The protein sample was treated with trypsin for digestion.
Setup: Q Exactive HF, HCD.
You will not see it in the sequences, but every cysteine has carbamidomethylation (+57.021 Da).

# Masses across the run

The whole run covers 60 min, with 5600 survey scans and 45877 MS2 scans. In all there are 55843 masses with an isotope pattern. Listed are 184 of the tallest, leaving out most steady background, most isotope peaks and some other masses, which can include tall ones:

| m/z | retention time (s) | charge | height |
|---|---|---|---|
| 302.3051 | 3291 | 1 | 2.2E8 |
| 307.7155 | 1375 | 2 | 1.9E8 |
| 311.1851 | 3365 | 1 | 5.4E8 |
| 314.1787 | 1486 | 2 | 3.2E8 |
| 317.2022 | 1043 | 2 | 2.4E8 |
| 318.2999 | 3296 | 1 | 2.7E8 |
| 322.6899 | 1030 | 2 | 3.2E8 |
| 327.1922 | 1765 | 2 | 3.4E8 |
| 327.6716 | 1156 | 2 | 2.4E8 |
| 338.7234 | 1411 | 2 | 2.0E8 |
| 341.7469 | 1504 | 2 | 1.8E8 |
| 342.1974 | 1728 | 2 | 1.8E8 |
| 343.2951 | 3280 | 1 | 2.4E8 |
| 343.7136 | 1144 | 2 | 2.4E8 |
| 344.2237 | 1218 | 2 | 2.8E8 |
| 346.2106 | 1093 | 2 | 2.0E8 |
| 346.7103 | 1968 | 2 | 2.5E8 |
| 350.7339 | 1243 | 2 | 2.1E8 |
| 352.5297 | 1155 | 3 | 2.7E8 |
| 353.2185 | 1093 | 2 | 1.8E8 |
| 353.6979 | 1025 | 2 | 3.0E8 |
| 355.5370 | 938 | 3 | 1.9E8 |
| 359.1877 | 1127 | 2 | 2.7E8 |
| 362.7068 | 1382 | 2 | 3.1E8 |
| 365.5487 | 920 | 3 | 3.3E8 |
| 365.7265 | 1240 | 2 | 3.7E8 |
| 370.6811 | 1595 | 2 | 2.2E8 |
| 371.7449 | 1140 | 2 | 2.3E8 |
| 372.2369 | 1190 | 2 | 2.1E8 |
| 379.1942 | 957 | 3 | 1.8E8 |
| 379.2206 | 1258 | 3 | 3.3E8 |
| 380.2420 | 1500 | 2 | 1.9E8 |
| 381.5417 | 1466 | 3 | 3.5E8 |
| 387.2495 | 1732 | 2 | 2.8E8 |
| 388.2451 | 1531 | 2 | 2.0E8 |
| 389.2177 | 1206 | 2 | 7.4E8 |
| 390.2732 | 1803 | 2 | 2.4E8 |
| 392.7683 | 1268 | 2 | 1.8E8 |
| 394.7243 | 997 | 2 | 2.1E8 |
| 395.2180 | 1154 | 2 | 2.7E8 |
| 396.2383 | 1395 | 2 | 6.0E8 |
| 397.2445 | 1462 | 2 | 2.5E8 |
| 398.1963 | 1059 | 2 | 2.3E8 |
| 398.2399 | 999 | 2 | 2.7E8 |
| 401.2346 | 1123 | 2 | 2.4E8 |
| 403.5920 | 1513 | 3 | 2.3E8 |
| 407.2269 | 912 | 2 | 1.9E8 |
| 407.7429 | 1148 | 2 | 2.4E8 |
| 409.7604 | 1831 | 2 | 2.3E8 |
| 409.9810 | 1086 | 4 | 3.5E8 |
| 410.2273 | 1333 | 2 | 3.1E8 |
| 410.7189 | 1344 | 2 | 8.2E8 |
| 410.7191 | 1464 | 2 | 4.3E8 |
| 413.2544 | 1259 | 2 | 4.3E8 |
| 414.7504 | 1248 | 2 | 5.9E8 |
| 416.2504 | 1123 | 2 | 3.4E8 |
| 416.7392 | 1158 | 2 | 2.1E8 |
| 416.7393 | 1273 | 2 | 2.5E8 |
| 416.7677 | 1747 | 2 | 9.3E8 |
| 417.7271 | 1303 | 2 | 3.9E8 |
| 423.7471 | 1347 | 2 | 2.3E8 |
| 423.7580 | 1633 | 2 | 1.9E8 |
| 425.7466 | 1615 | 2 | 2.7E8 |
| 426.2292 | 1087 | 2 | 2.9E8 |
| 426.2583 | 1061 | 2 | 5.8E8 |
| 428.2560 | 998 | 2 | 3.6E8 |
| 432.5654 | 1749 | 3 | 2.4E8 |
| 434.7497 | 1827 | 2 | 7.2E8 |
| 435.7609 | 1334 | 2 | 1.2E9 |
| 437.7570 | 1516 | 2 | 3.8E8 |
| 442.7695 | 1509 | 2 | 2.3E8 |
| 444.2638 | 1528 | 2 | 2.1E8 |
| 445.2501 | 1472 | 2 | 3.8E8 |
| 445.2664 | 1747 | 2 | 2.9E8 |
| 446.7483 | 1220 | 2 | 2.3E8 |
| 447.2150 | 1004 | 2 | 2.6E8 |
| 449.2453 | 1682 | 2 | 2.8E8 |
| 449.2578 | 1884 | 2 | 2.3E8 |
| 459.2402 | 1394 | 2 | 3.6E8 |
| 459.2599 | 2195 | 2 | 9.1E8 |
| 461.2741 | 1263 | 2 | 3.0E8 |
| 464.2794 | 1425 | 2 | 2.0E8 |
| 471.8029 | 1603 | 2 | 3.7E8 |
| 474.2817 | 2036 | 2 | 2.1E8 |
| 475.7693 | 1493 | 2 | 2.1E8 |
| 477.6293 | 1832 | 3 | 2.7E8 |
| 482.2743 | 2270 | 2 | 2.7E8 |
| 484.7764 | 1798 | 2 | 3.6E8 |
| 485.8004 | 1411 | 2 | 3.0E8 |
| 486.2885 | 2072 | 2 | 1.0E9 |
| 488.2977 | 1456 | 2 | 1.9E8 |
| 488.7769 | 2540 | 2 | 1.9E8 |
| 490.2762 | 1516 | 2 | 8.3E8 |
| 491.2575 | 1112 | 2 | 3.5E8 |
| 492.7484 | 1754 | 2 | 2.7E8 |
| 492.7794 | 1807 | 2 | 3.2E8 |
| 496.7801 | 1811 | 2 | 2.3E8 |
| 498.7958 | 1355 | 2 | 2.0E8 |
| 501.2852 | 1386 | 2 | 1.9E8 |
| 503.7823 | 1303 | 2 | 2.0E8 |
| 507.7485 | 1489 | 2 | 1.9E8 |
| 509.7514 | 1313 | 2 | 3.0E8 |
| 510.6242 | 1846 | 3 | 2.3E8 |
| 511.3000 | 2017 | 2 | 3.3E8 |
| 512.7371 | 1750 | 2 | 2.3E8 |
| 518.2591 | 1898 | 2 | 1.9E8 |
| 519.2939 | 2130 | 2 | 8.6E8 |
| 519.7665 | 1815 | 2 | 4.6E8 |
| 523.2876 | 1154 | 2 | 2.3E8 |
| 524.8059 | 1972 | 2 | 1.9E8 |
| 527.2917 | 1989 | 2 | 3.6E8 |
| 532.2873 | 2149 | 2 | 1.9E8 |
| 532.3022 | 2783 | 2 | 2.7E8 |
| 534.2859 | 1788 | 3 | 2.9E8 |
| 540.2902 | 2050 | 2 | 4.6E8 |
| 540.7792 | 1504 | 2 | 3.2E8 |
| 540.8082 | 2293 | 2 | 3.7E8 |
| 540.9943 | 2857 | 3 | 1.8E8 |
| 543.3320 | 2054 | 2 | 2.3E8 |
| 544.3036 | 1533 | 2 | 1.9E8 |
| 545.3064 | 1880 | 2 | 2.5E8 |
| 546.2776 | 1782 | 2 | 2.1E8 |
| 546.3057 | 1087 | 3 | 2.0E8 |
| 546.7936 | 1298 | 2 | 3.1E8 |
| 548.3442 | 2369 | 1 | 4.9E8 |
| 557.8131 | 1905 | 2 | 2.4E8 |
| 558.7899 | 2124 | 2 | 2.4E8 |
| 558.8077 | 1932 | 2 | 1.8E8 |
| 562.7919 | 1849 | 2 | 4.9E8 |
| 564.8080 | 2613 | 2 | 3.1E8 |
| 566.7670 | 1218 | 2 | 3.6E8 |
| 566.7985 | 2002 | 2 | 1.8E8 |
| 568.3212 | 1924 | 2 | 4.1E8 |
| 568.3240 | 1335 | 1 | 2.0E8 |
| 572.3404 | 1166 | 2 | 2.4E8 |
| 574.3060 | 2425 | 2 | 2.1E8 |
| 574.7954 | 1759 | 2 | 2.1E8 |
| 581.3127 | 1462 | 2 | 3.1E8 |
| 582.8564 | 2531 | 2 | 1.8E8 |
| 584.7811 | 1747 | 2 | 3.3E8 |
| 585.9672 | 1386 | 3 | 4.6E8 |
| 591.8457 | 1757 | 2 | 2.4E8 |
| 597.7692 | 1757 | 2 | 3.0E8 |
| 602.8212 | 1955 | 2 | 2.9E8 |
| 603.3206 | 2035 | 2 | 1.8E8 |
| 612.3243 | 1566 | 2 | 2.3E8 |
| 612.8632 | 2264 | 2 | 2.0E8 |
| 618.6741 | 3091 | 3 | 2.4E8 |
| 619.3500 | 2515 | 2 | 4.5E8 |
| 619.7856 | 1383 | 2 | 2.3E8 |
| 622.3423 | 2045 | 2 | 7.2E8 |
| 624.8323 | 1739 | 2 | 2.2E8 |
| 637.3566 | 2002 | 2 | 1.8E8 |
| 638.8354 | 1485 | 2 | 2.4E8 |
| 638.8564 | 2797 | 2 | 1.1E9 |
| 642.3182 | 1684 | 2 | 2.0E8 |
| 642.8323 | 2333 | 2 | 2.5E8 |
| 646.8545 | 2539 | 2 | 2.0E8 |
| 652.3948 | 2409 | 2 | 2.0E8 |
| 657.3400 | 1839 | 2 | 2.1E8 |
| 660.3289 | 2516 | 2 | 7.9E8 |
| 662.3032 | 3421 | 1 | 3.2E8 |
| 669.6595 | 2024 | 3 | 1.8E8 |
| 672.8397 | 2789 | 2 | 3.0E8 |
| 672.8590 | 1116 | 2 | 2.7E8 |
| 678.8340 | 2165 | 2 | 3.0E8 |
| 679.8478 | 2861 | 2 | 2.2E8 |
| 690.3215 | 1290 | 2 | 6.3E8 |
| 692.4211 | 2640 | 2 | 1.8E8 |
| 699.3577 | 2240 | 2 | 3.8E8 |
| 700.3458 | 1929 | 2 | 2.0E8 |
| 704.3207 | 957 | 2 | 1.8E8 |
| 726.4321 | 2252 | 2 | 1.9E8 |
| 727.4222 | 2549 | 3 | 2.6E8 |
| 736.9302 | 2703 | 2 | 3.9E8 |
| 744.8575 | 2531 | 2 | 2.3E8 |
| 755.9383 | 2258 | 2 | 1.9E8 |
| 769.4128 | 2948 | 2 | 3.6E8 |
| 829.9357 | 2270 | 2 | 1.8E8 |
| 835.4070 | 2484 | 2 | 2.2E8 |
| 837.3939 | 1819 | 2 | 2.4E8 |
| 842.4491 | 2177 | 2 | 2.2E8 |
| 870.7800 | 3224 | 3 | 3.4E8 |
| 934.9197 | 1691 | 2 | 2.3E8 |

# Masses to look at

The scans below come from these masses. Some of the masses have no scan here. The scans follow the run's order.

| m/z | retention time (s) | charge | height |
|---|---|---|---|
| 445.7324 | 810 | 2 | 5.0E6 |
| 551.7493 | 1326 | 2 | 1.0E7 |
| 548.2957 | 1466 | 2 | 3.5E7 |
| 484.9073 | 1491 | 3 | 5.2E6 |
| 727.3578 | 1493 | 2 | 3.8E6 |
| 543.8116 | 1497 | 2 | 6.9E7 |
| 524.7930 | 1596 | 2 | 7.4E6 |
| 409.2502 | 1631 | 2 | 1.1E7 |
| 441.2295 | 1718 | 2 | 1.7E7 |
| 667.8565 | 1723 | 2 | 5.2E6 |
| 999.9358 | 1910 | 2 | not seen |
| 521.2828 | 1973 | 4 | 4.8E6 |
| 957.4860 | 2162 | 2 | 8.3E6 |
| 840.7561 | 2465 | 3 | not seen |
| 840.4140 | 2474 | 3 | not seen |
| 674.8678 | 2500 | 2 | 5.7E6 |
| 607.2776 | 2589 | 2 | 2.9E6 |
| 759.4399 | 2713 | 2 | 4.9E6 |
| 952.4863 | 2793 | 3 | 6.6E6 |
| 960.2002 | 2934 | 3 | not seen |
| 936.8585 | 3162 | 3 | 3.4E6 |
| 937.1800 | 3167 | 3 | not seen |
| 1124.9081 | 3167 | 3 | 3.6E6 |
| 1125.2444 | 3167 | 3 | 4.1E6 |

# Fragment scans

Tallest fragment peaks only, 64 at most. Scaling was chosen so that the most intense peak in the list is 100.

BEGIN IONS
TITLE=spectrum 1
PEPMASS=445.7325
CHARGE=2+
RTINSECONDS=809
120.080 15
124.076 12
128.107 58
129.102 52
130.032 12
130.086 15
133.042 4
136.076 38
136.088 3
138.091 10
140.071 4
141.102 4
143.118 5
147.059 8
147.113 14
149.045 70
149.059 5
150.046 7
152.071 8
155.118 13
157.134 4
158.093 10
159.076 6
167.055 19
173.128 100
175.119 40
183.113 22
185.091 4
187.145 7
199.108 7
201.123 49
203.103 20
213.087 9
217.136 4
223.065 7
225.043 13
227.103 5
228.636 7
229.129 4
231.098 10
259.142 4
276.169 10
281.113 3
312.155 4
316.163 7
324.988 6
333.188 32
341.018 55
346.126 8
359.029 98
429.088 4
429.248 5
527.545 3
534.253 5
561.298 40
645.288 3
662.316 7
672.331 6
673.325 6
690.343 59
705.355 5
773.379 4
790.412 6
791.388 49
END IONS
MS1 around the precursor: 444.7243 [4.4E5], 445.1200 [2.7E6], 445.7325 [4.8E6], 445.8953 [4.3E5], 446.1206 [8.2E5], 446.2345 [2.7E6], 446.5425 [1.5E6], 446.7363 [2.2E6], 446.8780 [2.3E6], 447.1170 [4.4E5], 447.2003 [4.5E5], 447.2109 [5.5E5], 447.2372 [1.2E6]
Candidates:
#1 VTEDIGTR | probable
Assignments: y1-NH3 158.093; a2 173.128; y1 175.119; b2-H2O 183.113; b2 201.123; y2-NH3 259.142; y2 276.169; b3-H2O 312.155; y3-NH3 316.163; y3 333.188; internal-TED 346.126; y4-NH3 429.248; y5 561.298; y6-H2O 672.331; y6 690.343; y7-H2O 773.379; y7 791.388

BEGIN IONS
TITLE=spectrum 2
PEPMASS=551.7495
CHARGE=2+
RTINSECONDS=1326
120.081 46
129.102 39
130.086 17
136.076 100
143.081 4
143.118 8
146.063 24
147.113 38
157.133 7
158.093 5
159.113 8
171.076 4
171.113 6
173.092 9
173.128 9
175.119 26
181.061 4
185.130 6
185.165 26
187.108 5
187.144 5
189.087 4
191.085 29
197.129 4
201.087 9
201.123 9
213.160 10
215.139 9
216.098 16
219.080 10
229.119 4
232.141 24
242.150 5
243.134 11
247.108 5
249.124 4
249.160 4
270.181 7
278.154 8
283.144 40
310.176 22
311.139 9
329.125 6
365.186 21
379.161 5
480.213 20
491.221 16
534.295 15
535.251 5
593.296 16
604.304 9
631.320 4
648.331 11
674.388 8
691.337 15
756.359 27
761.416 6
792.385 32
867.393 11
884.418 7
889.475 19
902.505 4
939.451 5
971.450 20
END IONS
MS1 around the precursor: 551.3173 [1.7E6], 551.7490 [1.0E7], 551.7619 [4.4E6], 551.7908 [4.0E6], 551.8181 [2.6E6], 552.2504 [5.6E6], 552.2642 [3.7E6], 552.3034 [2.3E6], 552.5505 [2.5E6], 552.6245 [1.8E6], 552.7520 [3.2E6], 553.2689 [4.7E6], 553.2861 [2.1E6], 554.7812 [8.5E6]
Candidates:
#1 MSQYLDSMK | confident
Assignments: y1-H2O 129.102; y1-NH3 130.086; Y immonium 136.076; y1 147.113; a2 191.085; b2 219.080; y2 278.154; b3-H2O 329.125; y3 365.186; internal-SQY 379.161; y4 480.213; y5 593.296; y6 756.359; y7-NH3 867.393; y7 884.418; y8 971.450
Likely also present: YFTSLSGDGR (2+), giving y1 175.119; y2 232.141; b2 311.139; y5 491.221; y6 604.304; y7 691.337; y8 792.385; y9 939.451

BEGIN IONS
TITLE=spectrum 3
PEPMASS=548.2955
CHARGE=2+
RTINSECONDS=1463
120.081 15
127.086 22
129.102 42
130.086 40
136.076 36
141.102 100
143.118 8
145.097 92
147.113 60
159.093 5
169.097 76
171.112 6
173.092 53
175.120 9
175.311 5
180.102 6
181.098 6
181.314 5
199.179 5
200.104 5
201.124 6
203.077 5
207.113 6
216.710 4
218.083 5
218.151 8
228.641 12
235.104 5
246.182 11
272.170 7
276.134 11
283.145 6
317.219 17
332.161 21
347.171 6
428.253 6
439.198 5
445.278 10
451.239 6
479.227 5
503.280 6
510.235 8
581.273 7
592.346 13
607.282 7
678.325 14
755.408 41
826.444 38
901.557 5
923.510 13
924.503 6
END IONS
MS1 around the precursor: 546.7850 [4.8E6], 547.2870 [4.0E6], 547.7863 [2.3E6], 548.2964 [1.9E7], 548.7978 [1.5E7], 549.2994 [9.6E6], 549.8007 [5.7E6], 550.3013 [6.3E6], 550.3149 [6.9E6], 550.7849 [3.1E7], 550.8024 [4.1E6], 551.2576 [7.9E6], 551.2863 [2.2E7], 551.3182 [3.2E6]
Candidates:
#1 ATPAYFQAVK | confident
Assignments: F immonium 120.081; y1-H2O 129.102; y1-NH3 130.086; Y immonium 136.076; internal-PA-CO 141.102; internal-AV-CO 143.118; a2 145.097; y1 147.113; internal-PA 169.097; internal-AV 171.112; b2 173.092; internal-QA 200.104; y2 246.182; internal-FQ 276.134; y3 317.219; internal-PAY 332.161; internal-FQA 347.171; y4-NH3 428.253; internal-YFQ 439.198; y4 445.278; internal-PAYF 479.227; internal-AYFQ 510.235; y5 592.346; internal-PAYFQA 678.325; y6 755.408; y7 826.444; y8 923.510

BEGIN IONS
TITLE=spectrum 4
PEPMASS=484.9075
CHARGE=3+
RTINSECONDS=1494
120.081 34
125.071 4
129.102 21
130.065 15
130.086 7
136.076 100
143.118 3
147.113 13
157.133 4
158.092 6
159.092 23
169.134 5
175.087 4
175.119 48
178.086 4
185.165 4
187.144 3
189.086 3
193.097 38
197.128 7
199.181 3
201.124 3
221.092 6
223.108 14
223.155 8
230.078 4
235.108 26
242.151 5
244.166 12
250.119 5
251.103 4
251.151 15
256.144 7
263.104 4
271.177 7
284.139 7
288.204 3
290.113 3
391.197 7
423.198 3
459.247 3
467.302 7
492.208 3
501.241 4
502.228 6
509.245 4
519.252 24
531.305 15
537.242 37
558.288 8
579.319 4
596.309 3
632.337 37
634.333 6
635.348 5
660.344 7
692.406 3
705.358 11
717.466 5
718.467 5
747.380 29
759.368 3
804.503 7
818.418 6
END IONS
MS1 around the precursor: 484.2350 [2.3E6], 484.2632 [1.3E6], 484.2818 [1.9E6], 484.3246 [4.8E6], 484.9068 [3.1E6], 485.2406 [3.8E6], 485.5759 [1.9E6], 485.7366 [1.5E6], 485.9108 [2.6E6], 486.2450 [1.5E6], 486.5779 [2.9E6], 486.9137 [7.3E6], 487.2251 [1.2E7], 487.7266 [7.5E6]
Candidates:
#1 HLDGNPWLQTDR as its M+1 isotope | confident
Assignments: y1-NH3 158.092; W immonium 159.092; y1 175.119; a2 223.155; b2 251.151; y3 391.197; b4 423.198; y4-H2O 501.241; y4-NH3 502.228; a5 509.245; y4 519.252; b5 537.242; y5 632.337; y6 818.418

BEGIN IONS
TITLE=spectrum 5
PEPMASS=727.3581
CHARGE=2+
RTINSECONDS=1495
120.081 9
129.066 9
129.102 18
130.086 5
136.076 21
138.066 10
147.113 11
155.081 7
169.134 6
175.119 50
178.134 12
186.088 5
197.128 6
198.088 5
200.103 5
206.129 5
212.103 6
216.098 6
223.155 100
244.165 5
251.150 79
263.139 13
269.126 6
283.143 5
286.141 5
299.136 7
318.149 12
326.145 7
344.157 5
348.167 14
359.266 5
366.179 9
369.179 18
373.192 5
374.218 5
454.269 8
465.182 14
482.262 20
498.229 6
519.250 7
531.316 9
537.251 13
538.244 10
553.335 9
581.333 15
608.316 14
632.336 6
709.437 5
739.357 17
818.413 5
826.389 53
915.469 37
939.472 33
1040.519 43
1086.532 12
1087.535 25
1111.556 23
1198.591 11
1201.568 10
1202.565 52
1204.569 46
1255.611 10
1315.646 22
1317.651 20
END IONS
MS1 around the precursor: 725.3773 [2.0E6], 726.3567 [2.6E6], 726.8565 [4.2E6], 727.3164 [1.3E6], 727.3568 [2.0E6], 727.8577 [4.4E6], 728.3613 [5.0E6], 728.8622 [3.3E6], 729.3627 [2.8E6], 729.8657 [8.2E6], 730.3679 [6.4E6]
Candidates:
#1 HLDGNPWLQTDR as its M+2 isotope | confident
Assignments: y1 175.119; a2 223.155; b2 251.150; internal-GNP 269.126; internal-LDG 286.141; b3-H2O 348.167; b3 366.179; y4 519.250; b5 537.251; y5 632.336; y6 818.413; y7 915.469; y9 1086.532; y9 13C 1087.535; y10 1201.568; y10 13C 1202.565

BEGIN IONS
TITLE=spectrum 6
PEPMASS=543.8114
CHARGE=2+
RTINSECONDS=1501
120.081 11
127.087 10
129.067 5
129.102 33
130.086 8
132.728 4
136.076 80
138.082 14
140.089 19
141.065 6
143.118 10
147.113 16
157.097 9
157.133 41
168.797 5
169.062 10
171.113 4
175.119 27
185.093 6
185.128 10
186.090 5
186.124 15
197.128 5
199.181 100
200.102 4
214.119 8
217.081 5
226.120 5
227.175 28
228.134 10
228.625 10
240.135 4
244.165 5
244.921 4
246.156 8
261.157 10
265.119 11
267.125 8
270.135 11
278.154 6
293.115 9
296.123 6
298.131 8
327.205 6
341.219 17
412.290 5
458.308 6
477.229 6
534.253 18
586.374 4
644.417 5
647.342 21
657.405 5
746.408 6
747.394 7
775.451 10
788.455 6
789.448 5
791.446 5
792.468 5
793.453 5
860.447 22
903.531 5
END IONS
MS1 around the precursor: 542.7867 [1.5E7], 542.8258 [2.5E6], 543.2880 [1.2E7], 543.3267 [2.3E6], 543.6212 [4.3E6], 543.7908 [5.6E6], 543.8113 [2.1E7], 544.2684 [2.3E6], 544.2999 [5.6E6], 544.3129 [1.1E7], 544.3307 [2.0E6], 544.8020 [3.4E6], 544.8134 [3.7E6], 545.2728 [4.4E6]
Candidates:
#1 IINVLGSENK | confident
Assignments: y1-H2O 129.102; y1-NH3 130.086; y1 147.113; a2 199.181; b2 227.175; y2 261.157; internal-INV 327.205; b3 341.219; y4 477.229; y5 534.253; y6 647.342; y7 746.408; y8 860.447

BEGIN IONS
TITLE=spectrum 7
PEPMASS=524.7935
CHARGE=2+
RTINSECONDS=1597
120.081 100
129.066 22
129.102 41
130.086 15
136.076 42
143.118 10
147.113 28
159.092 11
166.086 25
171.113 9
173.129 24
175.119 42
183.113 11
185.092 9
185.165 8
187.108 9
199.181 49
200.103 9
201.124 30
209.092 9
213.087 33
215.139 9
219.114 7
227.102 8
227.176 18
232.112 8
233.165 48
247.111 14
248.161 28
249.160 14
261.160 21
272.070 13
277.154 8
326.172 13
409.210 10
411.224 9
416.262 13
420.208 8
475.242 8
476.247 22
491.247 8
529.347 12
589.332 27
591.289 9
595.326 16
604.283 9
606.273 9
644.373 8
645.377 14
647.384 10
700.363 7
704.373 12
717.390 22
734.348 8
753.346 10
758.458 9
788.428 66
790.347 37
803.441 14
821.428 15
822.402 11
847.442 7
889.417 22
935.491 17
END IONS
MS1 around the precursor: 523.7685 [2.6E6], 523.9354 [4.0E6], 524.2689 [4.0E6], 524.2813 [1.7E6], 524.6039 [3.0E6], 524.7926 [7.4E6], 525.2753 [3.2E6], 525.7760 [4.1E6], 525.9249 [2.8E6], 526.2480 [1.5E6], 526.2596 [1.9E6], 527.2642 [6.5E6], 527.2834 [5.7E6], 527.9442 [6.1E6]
Candidates:
#1 LFAQLATER | confident
Assignments: F immonium 120.081; y1 175.119; a2 233.165; b2 261.160; y4 476.247; y5 589.332; b6 644.373; y6-NH3 700.363; y6 717.390; y7 788.428; y8 935.491
Likely also present: KVFGYPEFDASGEK (3+), giving y1 147.113; y4 420.208; y5 491.247; b5 595.326; y6 606.273; y7 753.346

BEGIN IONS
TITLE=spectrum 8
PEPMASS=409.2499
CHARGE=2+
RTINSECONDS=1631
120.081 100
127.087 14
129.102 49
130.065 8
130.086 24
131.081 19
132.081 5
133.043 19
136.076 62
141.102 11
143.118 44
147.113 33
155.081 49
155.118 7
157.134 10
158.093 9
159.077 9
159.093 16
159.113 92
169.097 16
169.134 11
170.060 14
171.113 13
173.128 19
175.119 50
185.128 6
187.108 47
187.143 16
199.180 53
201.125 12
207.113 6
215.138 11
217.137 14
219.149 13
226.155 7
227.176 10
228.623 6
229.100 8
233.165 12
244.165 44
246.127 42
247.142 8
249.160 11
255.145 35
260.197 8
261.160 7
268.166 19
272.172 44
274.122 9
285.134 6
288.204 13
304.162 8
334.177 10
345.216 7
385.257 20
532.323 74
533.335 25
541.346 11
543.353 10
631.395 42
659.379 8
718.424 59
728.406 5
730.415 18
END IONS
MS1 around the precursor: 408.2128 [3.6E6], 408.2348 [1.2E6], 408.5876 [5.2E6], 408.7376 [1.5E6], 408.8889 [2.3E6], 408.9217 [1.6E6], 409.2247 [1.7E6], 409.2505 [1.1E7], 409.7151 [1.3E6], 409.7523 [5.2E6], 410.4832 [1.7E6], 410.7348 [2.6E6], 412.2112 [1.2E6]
Candidates:
#1 VSVFIPR | confident
Assignments: F immonium 120.081; y1-NH3 158.093; a2 159.113; b2-H2O 169.097; y1 175.119; b2 187.108; internal-FI-CO 233.165; y2-NH3 255.145; internal-FI 261.160; b3-H2O 268.166; y2 272.172; internal-SVF 334.177; y3 385.257; y4 532.323; y5 631.395; y6 718.424

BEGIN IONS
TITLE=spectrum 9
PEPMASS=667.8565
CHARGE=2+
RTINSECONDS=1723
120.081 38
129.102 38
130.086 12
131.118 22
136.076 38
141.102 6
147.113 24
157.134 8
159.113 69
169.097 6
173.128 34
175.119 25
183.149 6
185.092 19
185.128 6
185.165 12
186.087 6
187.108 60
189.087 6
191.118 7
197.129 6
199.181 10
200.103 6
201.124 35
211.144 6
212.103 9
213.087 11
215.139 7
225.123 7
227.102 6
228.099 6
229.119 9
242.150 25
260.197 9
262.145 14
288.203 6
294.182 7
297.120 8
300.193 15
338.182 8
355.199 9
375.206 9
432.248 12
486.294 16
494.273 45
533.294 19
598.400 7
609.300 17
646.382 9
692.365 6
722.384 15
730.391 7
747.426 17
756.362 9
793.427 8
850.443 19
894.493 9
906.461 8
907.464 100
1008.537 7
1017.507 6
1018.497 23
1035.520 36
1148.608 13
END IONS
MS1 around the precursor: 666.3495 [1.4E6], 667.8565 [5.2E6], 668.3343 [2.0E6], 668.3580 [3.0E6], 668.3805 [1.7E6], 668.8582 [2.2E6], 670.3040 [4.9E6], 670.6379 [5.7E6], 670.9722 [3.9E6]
Candidates:
#1 SVLQGGALDGVYR | confident
Assignments: Y immonium 136.076; internal-AL-CO 157.134; a2 159.113; b2-H2O 169.097; y1 175.119; internal-AL 185.128; internal-QG 186.087; b2 187.108; internal-LD-CO 201.124; internal-LD 229.119; internal-LQ 242.150; b3 300.193; y2 338.182; y4 494.273; y5 609.300; y6 722.384; y7 793.427; y8 850.443; y9 907.464; y10-H2O 1017.507; y10-NH3 1018.497; y10 1035.520; y11 1148.608

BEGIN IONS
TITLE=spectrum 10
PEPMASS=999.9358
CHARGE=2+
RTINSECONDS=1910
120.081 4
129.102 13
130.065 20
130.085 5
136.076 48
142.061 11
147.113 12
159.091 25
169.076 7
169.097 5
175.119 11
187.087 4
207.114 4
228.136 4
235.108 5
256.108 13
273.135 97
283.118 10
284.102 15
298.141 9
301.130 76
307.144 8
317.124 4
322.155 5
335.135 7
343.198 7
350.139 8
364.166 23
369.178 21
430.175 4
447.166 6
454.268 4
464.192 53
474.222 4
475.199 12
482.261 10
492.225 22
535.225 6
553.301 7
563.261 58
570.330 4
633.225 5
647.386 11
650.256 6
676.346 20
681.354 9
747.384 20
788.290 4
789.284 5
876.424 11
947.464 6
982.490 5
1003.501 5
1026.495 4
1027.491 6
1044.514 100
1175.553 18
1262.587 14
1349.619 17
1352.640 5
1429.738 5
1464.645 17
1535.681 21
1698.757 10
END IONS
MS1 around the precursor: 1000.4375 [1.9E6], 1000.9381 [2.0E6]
Candidates:
#1 NWYADSSMPAEAIAQGCK | confident
Assignments: y1-H2O 129.102; y1-NH3 130.085; Y immonium 136.076; y1 147.113; W immonium 159.091; internal-PA 169.097; internal-YA-CO 207.114; internal-YA 235.108; a2 273.135; b2-H2O 283.118; b2-NH3 284.102; internal-PAE 298.141; b2 301.130; y2 307.144; y3 364.166; internal-PAEA 369.178; b3-NH3 447.166; b3 464.192; y4-NH3 475.199; internal-PAEAI 482.261; y4 492.225; b4 535.225; internal-PAEAIA 553.301; y5 563.261; b5-NH3 633.225; b5 650.256; y6 676.346; y7 747.384; y8 876.424; y9 947.464; y10-H2O 1026.495; y10-NH3 1027.491; y10 1044.514; y11 1175.553; y12 1262.587; y13 1349.619; y14 1464.645; y15 1535.681; y16 1698.757

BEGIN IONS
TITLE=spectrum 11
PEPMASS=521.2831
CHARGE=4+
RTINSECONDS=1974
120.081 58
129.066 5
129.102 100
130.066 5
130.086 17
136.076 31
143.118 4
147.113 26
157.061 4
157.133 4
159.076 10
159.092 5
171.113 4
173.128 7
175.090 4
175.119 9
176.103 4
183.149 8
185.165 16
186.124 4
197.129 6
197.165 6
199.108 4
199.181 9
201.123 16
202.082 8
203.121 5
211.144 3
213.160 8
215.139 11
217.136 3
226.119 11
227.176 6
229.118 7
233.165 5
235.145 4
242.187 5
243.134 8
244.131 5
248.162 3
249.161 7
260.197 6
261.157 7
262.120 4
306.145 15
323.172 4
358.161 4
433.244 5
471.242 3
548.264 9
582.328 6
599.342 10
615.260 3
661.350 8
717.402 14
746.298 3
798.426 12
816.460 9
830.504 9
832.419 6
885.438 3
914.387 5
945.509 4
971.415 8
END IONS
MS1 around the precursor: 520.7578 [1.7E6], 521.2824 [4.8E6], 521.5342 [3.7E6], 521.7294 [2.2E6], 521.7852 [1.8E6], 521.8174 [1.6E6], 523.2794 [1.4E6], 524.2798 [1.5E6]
Candidates:
#1 KLELDLKDLESHIDTANK | confident
Assignments: y1-H2O 129.102; y1-NH3 130.086; y1 147.113; b2 242.187; y2-NH3 244.131; y2 261.157; y4 433.244; y5 548.264; b5 599.342; y6 661.350; y7 798.426; y8 885.438

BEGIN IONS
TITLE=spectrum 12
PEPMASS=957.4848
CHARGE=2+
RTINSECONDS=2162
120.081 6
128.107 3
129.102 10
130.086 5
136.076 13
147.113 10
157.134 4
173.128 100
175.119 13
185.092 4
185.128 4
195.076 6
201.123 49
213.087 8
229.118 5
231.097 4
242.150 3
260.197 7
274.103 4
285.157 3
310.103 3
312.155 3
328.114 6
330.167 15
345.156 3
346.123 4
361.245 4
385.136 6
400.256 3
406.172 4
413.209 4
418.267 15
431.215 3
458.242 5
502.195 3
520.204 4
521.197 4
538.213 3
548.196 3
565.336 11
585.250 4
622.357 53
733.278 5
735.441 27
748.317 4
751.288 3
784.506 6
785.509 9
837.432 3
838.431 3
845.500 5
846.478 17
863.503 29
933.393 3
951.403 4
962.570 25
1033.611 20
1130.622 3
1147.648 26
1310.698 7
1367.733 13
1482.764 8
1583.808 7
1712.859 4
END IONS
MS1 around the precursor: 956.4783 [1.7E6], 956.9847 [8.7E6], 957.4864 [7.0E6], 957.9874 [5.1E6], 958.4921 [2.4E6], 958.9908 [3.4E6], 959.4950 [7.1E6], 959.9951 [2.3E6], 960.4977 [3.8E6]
Candidates:
#1 TVETDGYNAVQIGFGTIK as its M+1 isotope | confident
Assignments: F immonium 120.081; y1-H2O 129.102; y1-NH3 130.086; Y immonium 136.076; y1 147.113; a2 173.128; b2 201.123; internal-ET-H2O 213.087; internal-VE 229.118; internal-ET 231.097; internal-QI 242.150; y2 260.197; internal-TDG 274.103; internal-NAV 285.157; b3-H2O 312.155; internal-ETD-H2O 328.114; b3 330.167; internal-ETD 346.123; y3 361.245; y4-H2O 400.256; internal-GYNA 406.172; y4 418.267; b4 431.215; y5 565.336; b6-H2O 585.250; y6 622.357; y7 735.441; b7-H2O 748.317; y8-NH3 846.478; y8 863.503; b9-H2O 933.393; b9 951.403; y9 962.570; y10 1033.611; y11-NH3 1130.622; y11 1147.648; y13 1367.733; y14 1482.764; y15 1583.808; y16 1712.859

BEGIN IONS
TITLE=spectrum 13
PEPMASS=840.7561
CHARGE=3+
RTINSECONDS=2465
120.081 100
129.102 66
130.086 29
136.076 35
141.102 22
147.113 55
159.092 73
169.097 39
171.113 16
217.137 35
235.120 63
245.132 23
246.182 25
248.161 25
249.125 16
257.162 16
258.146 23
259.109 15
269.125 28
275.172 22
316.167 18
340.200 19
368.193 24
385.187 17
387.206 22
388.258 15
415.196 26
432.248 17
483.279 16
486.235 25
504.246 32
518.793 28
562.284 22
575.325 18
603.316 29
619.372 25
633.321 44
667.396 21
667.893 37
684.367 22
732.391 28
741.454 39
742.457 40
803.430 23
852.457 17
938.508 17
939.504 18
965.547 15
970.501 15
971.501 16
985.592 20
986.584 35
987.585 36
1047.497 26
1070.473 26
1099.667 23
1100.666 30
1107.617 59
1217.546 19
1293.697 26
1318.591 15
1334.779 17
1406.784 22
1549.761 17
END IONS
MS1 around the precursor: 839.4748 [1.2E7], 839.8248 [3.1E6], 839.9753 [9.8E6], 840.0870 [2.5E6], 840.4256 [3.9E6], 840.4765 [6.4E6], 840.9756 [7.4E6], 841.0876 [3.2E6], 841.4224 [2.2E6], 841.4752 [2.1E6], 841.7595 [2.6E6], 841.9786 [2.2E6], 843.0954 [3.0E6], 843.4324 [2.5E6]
Candidates:
#1 EFGVAVPNGVPAFSVDEAVANAETK as its M+2 isotope | probable
Assignments: F immonium 120.081; y1-H2O 129.102; y1-NH3 130.086; y1 147.113; y2 248.161; a2 249.125; b2-H2O 259.109; internal-PNG 269.125; internal-PAF 316.167; internal-VPNG 368.193; b4-H2O 415.196; b5-H2O 486.235; b5 504.246; y5 562.284; b6 603.316; y6 633.321; y7 732.391; y8 803.430; b10 970.501; b10 13C 971.501; y10 1047.497

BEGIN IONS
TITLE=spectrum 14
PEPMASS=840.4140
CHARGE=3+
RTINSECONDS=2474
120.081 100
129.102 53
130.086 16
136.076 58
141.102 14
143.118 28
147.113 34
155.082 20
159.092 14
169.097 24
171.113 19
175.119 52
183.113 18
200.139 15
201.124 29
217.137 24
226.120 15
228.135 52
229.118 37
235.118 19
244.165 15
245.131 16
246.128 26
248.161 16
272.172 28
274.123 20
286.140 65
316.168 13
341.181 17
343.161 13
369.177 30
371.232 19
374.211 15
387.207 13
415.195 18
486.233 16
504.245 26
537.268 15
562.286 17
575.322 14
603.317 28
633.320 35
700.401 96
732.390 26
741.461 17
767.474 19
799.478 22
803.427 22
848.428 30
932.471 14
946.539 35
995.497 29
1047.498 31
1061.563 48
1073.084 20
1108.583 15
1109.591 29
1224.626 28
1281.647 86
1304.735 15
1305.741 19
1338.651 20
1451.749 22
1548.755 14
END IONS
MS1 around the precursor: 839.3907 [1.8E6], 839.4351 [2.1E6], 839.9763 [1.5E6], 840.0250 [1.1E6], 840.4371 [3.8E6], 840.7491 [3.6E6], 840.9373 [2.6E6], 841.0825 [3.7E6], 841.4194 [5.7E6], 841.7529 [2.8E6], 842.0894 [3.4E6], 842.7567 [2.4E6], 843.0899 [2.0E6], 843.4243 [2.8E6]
Candidates:
#1 EFGVAVPN[+0.9840]GVPAFSVDEAVANAETK | probable
Assignments: F immonium 120.081; y1-H2O 129.102; y1-NH3 130.086; y1 147.113; internal-GVA 228.135; y2 248.161; internal-PAF 316.168; internal-VPN[+0.9840]G 369.177; b4-H2O 415.195; b5-H2O 486.233; b5 504.245; internal-PN[+0.9840]GVPA 537.268; y5 562.286; a6 575.322; b6 603.317; y6 633.320; y7 732.390; y8 803.427; y9 932.471; y10 1047.498; y15 1548.755

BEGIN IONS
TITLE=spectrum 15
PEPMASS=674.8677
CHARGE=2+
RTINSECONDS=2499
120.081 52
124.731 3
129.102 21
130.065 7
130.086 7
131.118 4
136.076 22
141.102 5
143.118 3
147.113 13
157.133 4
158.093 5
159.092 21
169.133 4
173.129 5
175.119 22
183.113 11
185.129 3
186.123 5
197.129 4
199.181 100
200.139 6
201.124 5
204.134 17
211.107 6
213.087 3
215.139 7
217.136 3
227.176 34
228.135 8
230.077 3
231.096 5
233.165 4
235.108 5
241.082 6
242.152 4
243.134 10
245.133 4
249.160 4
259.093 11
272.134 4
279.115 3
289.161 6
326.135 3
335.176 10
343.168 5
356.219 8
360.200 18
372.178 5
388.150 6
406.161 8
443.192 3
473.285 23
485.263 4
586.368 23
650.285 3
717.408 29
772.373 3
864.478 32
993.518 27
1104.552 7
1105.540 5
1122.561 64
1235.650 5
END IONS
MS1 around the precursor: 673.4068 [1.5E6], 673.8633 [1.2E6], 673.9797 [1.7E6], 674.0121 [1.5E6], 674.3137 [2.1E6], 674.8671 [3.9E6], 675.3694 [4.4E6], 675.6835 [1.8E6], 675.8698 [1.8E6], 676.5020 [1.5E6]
Candidates:
#1 LIEEFMLLANR | confident
Assignments: F immonium 120.081; internal-LA-CO 157.133; y1-NH3 158.093; y1 175.119; internal-LA 185.129; a2 199.181; internal-IE-CO 215.139; internal-ML-CO 217.136; b2 227.176; internal-EE-CO 231.096; internal-EE-H2O 241.082; internal-IE 243.134; internal-ML 245.133; internal-EE 259.093; y2-NH3 272.134; internal-FM 279.115; y2 289.161; b3 356.219; y3 360.200; internal-IEE 372.178; internal-EEF-H2O 388.150; internal-EEF 406.161; y4 473.285; b4 485.263; y5 586.368; y6 717.408; y7 864.478; y8 993.518; y9-H2O 1104.552; y9-NH3 1105.540; y9 1122.561; y10 1235.650

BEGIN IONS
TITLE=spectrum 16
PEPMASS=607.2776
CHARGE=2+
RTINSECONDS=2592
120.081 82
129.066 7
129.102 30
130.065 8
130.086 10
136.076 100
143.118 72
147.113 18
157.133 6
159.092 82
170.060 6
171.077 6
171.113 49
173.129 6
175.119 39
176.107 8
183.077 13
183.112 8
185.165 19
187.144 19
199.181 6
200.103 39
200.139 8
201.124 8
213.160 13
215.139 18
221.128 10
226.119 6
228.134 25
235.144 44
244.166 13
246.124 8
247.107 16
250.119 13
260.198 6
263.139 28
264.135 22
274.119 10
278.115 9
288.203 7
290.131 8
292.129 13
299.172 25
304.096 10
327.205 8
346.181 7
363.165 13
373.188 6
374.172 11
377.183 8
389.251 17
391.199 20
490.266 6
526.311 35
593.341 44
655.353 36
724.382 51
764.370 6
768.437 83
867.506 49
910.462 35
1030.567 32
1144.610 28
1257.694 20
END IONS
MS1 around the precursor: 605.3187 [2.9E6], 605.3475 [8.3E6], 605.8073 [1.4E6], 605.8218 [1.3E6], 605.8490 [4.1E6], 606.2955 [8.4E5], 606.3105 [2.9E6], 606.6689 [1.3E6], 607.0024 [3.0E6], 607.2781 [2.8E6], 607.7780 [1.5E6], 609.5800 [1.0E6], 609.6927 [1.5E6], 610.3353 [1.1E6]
Candidates:
#1 DGMWMGFLTR | confident
Assignments: F immonium 120.081; W immonium 159.092; y1 175.119; b3 304.096; y3 389.251; y5 593.341; y6 724.382; y7 910.462

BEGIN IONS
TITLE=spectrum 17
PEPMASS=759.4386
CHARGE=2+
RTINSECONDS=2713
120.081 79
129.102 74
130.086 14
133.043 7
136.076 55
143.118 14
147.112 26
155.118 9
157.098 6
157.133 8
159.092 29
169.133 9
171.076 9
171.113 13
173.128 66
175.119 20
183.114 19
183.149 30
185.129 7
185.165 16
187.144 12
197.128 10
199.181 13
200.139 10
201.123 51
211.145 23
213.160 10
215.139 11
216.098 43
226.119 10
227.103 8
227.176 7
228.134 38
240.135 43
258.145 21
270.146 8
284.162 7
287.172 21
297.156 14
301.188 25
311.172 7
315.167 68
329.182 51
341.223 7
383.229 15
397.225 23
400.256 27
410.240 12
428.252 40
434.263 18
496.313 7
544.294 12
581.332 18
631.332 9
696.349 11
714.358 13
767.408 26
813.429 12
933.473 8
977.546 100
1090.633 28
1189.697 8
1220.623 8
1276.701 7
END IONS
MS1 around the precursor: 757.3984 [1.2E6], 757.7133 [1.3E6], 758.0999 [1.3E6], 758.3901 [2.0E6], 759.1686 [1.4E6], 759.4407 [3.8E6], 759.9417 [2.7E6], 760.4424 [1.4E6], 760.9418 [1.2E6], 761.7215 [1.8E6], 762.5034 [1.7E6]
Candidates:
#1 NLSLLPGTYVQKGK | likely
Assignments: y1-H2O 129.102; y1-NH3 130.086; Y immonium 136.076; y1 147.112; a2 200.139; b2 228.134; a3 287.172; b3-H2O 297.156; b3 315.167; a4 400.256; b4-H2O 410.240; b4 428.252; y9 977.546; y10 1090.633

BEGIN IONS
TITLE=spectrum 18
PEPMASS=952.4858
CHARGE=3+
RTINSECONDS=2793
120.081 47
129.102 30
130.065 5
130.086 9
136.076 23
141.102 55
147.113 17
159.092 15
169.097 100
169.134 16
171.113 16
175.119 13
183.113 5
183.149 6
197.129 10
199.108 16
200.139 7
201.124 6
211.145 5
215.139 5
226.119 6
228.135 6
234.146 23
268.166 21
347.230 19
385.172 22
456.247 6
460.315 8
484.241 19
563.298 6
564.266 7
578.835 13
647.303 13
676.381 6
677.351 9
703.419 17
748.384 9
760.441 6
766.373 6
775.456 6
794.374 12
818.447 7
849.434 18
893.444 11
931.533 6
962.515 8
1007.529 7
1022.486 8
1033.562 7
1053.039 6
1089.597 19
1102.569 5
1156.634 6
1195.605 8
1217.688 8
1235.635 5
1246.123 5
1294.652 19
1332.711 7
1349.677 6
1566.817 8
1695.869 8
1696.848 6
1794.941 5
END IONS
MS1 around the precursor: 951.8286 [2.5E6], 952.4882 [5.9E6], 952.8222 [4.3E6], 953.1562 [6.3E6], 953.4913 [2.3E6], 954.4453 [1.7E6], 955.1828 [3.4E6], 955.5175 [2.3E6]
Candidates:
#1 APVPTGEVYFVESFDKGTLDGWILSK | confident
Assignments: F immonium 120.081; y1-H2O 129.102; y1-NH3 130.086; Y immonium 136.076; a2 141.102; y1 147.113; W immonium 159.092; b2 169.097; internal-PV-CO 169.134; internal-PT-CO 171.113; internal-LS-H2O 183.113; internal-PV 197.129; internal-PT 199.108; internal-LS 201.124; internal-TL 215.139; y2 234.146; b3 268.166; y3 347.230; internal-PTGE 385.172; y4 460.315; internal-PTGEV 484.241; internal-PTGEVY 647.303; y6 703.419; y7 818.447; y8 931.533; y18²⁺ 1053.039; y10 1089.597; y19²⁺ 1102.569; y21²⁺ 1195.605; y11 1217.688; y22²⁺ 1246.123; y23²⁺ 1294.652; y12 1332.711; y14 1566.817; y15 1695.869; y16 1794.941

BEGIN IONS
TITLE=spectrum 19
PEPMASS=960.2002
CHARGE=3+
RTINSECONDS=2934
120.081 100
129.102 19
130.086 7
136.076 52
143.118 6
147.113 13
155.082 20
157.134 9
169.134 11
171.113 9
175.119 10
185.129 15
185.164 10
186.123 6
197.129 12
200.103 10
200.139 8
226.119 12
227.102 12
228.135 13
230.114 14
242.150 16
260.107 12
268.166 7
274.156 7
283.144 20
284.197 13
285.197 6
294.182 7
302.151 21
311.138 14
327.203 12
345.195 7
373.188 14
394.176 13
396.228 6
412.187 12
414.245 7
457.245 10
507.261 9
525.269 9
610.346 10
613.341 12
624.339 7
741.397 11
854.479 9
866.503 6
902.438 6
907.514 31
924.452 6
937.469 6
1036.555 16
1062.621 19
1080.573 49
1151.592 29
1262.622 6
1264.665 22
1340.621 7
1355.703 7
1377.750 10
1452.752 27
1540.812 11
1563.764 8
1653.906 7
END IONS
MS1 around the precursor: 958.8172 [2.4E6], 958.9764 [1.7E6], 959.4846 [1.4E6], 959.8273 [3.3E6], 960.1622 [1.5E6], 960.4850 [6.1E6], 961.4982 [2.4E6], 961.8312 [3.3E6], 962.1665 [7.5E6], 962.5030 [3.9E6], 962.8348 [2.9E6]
Candidates:
#1 LATQIGSQLVNVLYILDEPSIGLHQR as its M+1 isotope | probable
Assignments: Y immonium 136.076; a2 157.134; y1 175.119; b2 185.129; b3-H2O 268.166; internal-IGL 284.197; internal-LVN 327.203; b4-H2O 396.228; y5 610.346; y8 907.514; y9 1036.555; y10 1151.592; y11 1264.665; y12 1377.750; y13 1540.812; y14 1653.906

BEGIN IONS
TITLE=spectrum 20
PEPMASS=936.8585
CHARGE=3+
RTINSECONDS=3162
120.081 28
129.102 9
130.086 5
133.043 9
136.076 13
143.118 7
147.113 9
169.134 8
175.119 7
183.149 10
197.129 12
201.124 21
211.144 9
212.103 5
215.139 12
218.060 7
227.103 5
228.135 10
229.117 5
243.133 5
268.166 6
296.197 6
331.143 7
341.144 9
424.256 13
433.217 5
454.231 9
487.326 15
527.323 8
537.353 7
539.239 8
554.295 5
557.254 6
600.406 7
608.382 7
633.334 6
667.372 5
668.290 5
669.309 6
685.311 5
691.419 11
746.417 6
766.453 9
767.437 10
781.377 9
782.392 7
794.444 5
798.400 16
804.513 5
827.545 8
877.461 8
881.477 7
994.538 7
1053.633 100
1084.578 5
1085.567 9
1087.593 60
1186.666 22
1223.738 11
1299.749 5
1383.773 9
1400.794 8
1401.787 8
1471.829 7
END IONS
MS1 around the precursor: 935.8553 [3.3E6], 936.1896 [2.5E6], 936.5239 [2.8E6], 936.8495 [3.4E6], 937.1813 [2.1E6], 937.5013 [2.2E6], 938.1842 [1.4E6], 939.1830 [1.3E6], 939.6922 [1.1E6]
Candidates:
#1 DIPNGATILVGGFGLCGIPENLIGGLLK | probable
Assignments: F immonium 120.081; y1-H2O 129.102; y1-NH3 130.086; C(cam) immonium 133.043; y1 147.113; a2 201.124; internal-IGG 228.135; b2 229.117; internal-GIP 268.166; internal-GLC 331.143; internal-PEN 341.144; internal-IPEN 454.231; y5 487.326; y10²⁺ 527.323; internal-PNGATI 554.295; y6 600.406; b7 669.309; b8 782.392; y8 827.545; b9-H2O 877.461; b10 994.538; y10 1053.633; y12 1223.738; y13 1383.773

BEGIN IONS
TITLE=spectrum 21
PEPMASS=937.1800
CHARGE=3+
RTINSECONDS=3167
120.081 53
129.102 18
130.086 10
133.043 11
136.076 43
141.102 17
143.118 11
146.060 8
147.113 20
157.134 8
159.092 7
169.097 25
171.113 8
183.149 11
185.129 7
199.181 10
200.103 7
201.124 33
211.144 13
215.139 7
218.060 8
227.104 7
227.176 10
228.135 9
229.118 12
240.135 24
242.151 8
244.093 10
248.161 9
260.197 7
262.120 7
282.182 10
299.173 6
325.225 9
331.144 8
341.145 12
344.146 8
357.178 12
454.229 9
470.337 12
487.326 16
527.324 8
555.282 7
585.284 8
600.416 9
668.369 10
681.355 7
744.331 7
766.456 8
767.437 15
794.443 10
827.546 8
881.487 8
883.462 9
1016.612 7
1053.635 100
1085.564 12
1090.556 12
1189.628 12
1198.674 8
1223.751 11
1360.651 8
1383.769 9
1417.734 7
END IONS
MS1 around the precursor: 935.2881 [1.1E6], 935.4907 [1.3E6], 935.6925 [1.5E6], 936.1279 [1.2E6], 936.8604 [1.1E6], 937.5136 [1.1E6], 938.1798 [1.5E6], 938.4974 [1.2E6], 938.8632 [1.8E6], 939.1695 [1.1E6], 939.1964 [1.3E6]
Against scan 20, the neutral mass is about 0.96 Da heavier. Shared peaks include that scan's y1, y5, y6, y8, y10, y10²⁺, y12 and y13.
Candidates:
#1 DIPN[+0.9840]GATILVGGFGLCGIPENLIGGLLK | possible
#2 DIPNGATILVGGFGLCGIPENLIGGLLK as its M+1 isotope | unlikely
The extra dalton could be deamidation or an isotope peak.
Assignments, taking the likeliest candidate: F immonium 120.081; y1-H2O 129.102; y1-NH3 130.086; C(cam) immonium 133.043; y1 147.113; a2 201.124; internal-IGG 228.135; b2 229.118; internal-N[+0.9840]GA 244.093; y2 260.197; internal-GGF 262.120; internal-GLC 331.144; internal-PEN 341.145; internal-ENL 357.178; internal-IPEN 454.229; y5 487.326; y10²⁺ 527.324; internal-PN[+0.9840]GATI 555.282; y6 600.416; y8 827.546; y10 1053.635; y12 1223.751; y13 1383.769

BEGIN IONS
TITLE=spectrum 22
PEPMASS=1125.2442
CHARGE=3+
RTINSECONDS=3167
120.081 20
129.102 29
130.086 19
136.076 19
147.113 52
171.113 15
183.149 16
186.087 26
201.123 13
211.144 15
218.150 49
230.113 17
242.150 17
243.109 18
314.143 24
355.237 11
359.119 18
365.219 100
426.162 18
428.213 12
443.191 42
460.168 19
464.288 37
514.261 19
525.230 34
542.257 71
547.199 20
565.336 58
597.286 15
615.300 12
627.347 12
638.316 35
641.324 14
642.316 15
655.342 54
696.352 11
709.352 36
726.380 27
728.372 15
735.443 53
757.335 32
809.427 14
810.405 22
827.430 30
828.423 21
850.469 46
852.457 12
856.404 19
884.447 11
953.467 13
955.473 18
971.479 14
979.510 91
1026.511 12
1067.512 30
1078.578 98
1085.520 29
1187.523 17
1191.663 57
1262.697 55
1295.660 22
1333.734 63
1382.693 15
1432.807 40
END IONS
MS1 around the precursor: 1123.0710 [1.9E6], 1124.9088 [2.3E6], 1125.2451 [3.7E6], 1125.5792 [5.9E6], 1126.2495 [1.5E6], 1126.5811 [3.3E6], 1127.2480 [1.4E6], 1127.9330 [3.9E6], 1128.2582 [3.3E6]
Candidates:
#1 NAGAEVIATGSNPLSTQDDVVAALVEDGITVFAK as its M+1 isotope | confident
Assignments: F immonium 120.081; y1-H2O 129.102; y1-NH3 130.086; y1 147.113; internal-VA 171.113; internal-PL-CO 183.149; b2 186.087; y2-NH3 201.123; internal-PL 211.144; y2 218.150; internal-TQ 230.113; internal-VAA 242.150; b3 243.109; b4 314.143; internal-VAAL 355.237; internal-QDD 359.119; y3 365.219; b5-NH3 426.162; b5 443.191; internal-TQDD 460.168; y4 464.288; a6 514.261; b6-NH3 525.230; b6 542.257; y5 565.336; a7 627.347; b7-NH3 638.316; b7 655.342; b8-NH3 709.352; b8 726.380; y7 735.443; b9-NH3 810.405; b9 827.430; y8 850.469; b10 884.447; b11-H2O 953.467; b11 971.479; y9 979.510; b12-H2O 1067.512; y10 1078.578; b12 1085.520; y11 1191.663; y12 1262.697; b14 1295.660; y13 1333.734; b15 1382.693; y14 1432.807

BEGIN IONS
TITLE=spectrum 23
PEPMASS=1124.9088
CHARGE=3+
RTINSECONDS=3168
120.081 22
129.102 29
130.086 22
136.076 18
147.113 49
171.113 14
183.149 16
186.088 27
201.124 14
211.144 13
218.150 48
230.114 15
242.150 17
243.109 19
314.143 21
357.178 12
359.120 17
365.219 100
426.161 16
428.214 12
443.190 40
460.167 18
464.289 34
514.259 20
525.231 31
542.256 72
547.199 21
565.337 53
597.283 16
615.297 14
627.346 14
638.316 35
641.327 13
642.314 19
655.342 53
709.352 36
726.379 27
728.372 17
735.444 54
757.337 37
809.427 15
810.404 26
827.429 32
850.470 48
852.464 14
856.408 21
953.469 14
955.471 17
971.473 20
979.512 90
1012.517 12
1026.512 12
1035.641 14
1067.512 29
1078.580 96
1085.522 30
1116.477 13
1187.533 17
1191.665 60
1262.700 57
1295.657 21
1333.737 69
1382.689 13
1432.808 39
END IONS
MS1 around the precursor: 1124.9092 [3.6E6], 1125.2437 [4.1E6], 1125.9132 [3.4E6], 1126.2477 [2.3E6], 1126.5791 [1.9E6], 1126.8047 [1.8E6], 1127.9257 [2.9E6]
Candidates:
#1 NAGAEVIATGSNPLSTQDDVVAALVEDGITVFAK | confident
Assignments: F immonium 120.081; y1-H2O 129.102; y1-NH3 130.086; y1 147.113; internal-VA 171.113; internal-PL-CO 183.149; b2 186.088; y2-NH3 201.124; internal-PL 211.144; y2 218.150; internal-TQ 230.114; internal-VAA 242.150; b3 243.109; b4 314.143; internal-GAEV 357.178; internal-QDD 359.120; y3 365.219; b5-NH3 426.161; b5 443.190; internal-TQDD 460.167; y4 464.289; a6 514.259; b6-NH3 525.231; b6 542.256; y5 565.337; a7 627.346; b7-NH3 638.316; internal-PLSTQD 642.314; b7 655.342; b8-NH3 709.352; b8 726.379; y7 735.444; b9-NH3 810.404; b9 827.429; y8 850.470; b11-H2O 953.469; b11 971.473; y9 979.512; b12-H2O 1067.512; y10 1078.580; b12 1085.522; y11 1191.665; y12 1262.700; b14 1295.657; y13 1333.737; b15 1382.689; y14 1432.808

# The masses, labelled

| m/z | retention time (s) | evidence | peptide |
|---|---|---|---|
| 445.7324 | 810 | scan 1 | VTEDIGTR |
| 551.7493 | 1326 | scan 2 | MSQYLDSMK |
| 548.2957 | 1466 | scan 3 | ATPAYFQAVK |
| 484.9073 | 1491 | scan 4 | HLDGNPWLQTDR as its M+1 isotope |
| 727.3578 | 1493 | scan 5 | HLDGNPWLQTDR as its M+2 isotope |
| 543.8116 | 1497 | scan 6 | IINVLGSENK |
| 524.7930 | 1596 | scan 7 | LFAQLATER |
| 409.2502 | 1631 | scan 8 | VSVFIPR |
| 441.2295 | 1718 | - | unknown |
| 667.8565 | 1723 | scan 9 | SVLQGGALDGVYR |
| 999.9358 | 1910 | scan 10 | NWYADSSMPAEAIAQGCK |
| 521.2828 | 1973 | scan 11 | KLELDLKDLESHIDTANK |
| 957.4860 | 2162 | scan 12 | TVETDGYNAVQIGFGTIK as its M+1 isotope |
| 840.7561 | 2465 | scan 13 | EFGVAVPNGVPAFSVDEAVANAETK as its M+2 isotope |
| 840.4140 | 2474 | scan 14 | EFGVAVPN[+0.9840]GVPAFSVDEAVANAETK |
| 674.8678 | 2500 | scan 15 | LIEEFMLLANR |
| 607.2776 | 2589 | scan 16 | DGMWMGFLTR |
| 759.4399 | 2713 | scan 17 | NLSLLPGTYVQKGK (uncertain) |
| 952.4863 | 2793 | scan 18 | APVPTGEVYFVESFDKGTLDGWILSK |
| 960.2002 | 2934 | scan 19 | LATQIGSQLVNVLYILDEPSIGLHQR as its M+1 isotope |
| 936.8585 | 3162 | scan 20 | DIPNGATILVGGFGLCGIPENLIGGLLK |
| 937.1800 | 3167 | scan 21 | DIPN[+0.9840]GATILVGGFGLCGIPENLIGGLLK (uncertain) |
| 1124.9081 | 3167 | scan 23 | NAGAEVIATGSNPLSTQDDVVAALVEDGITVFAK |
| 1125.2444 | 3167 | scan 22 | NAGAEVIATGSNPLSTQDDVVAALVEDGITVFAK as its M+1 isotope |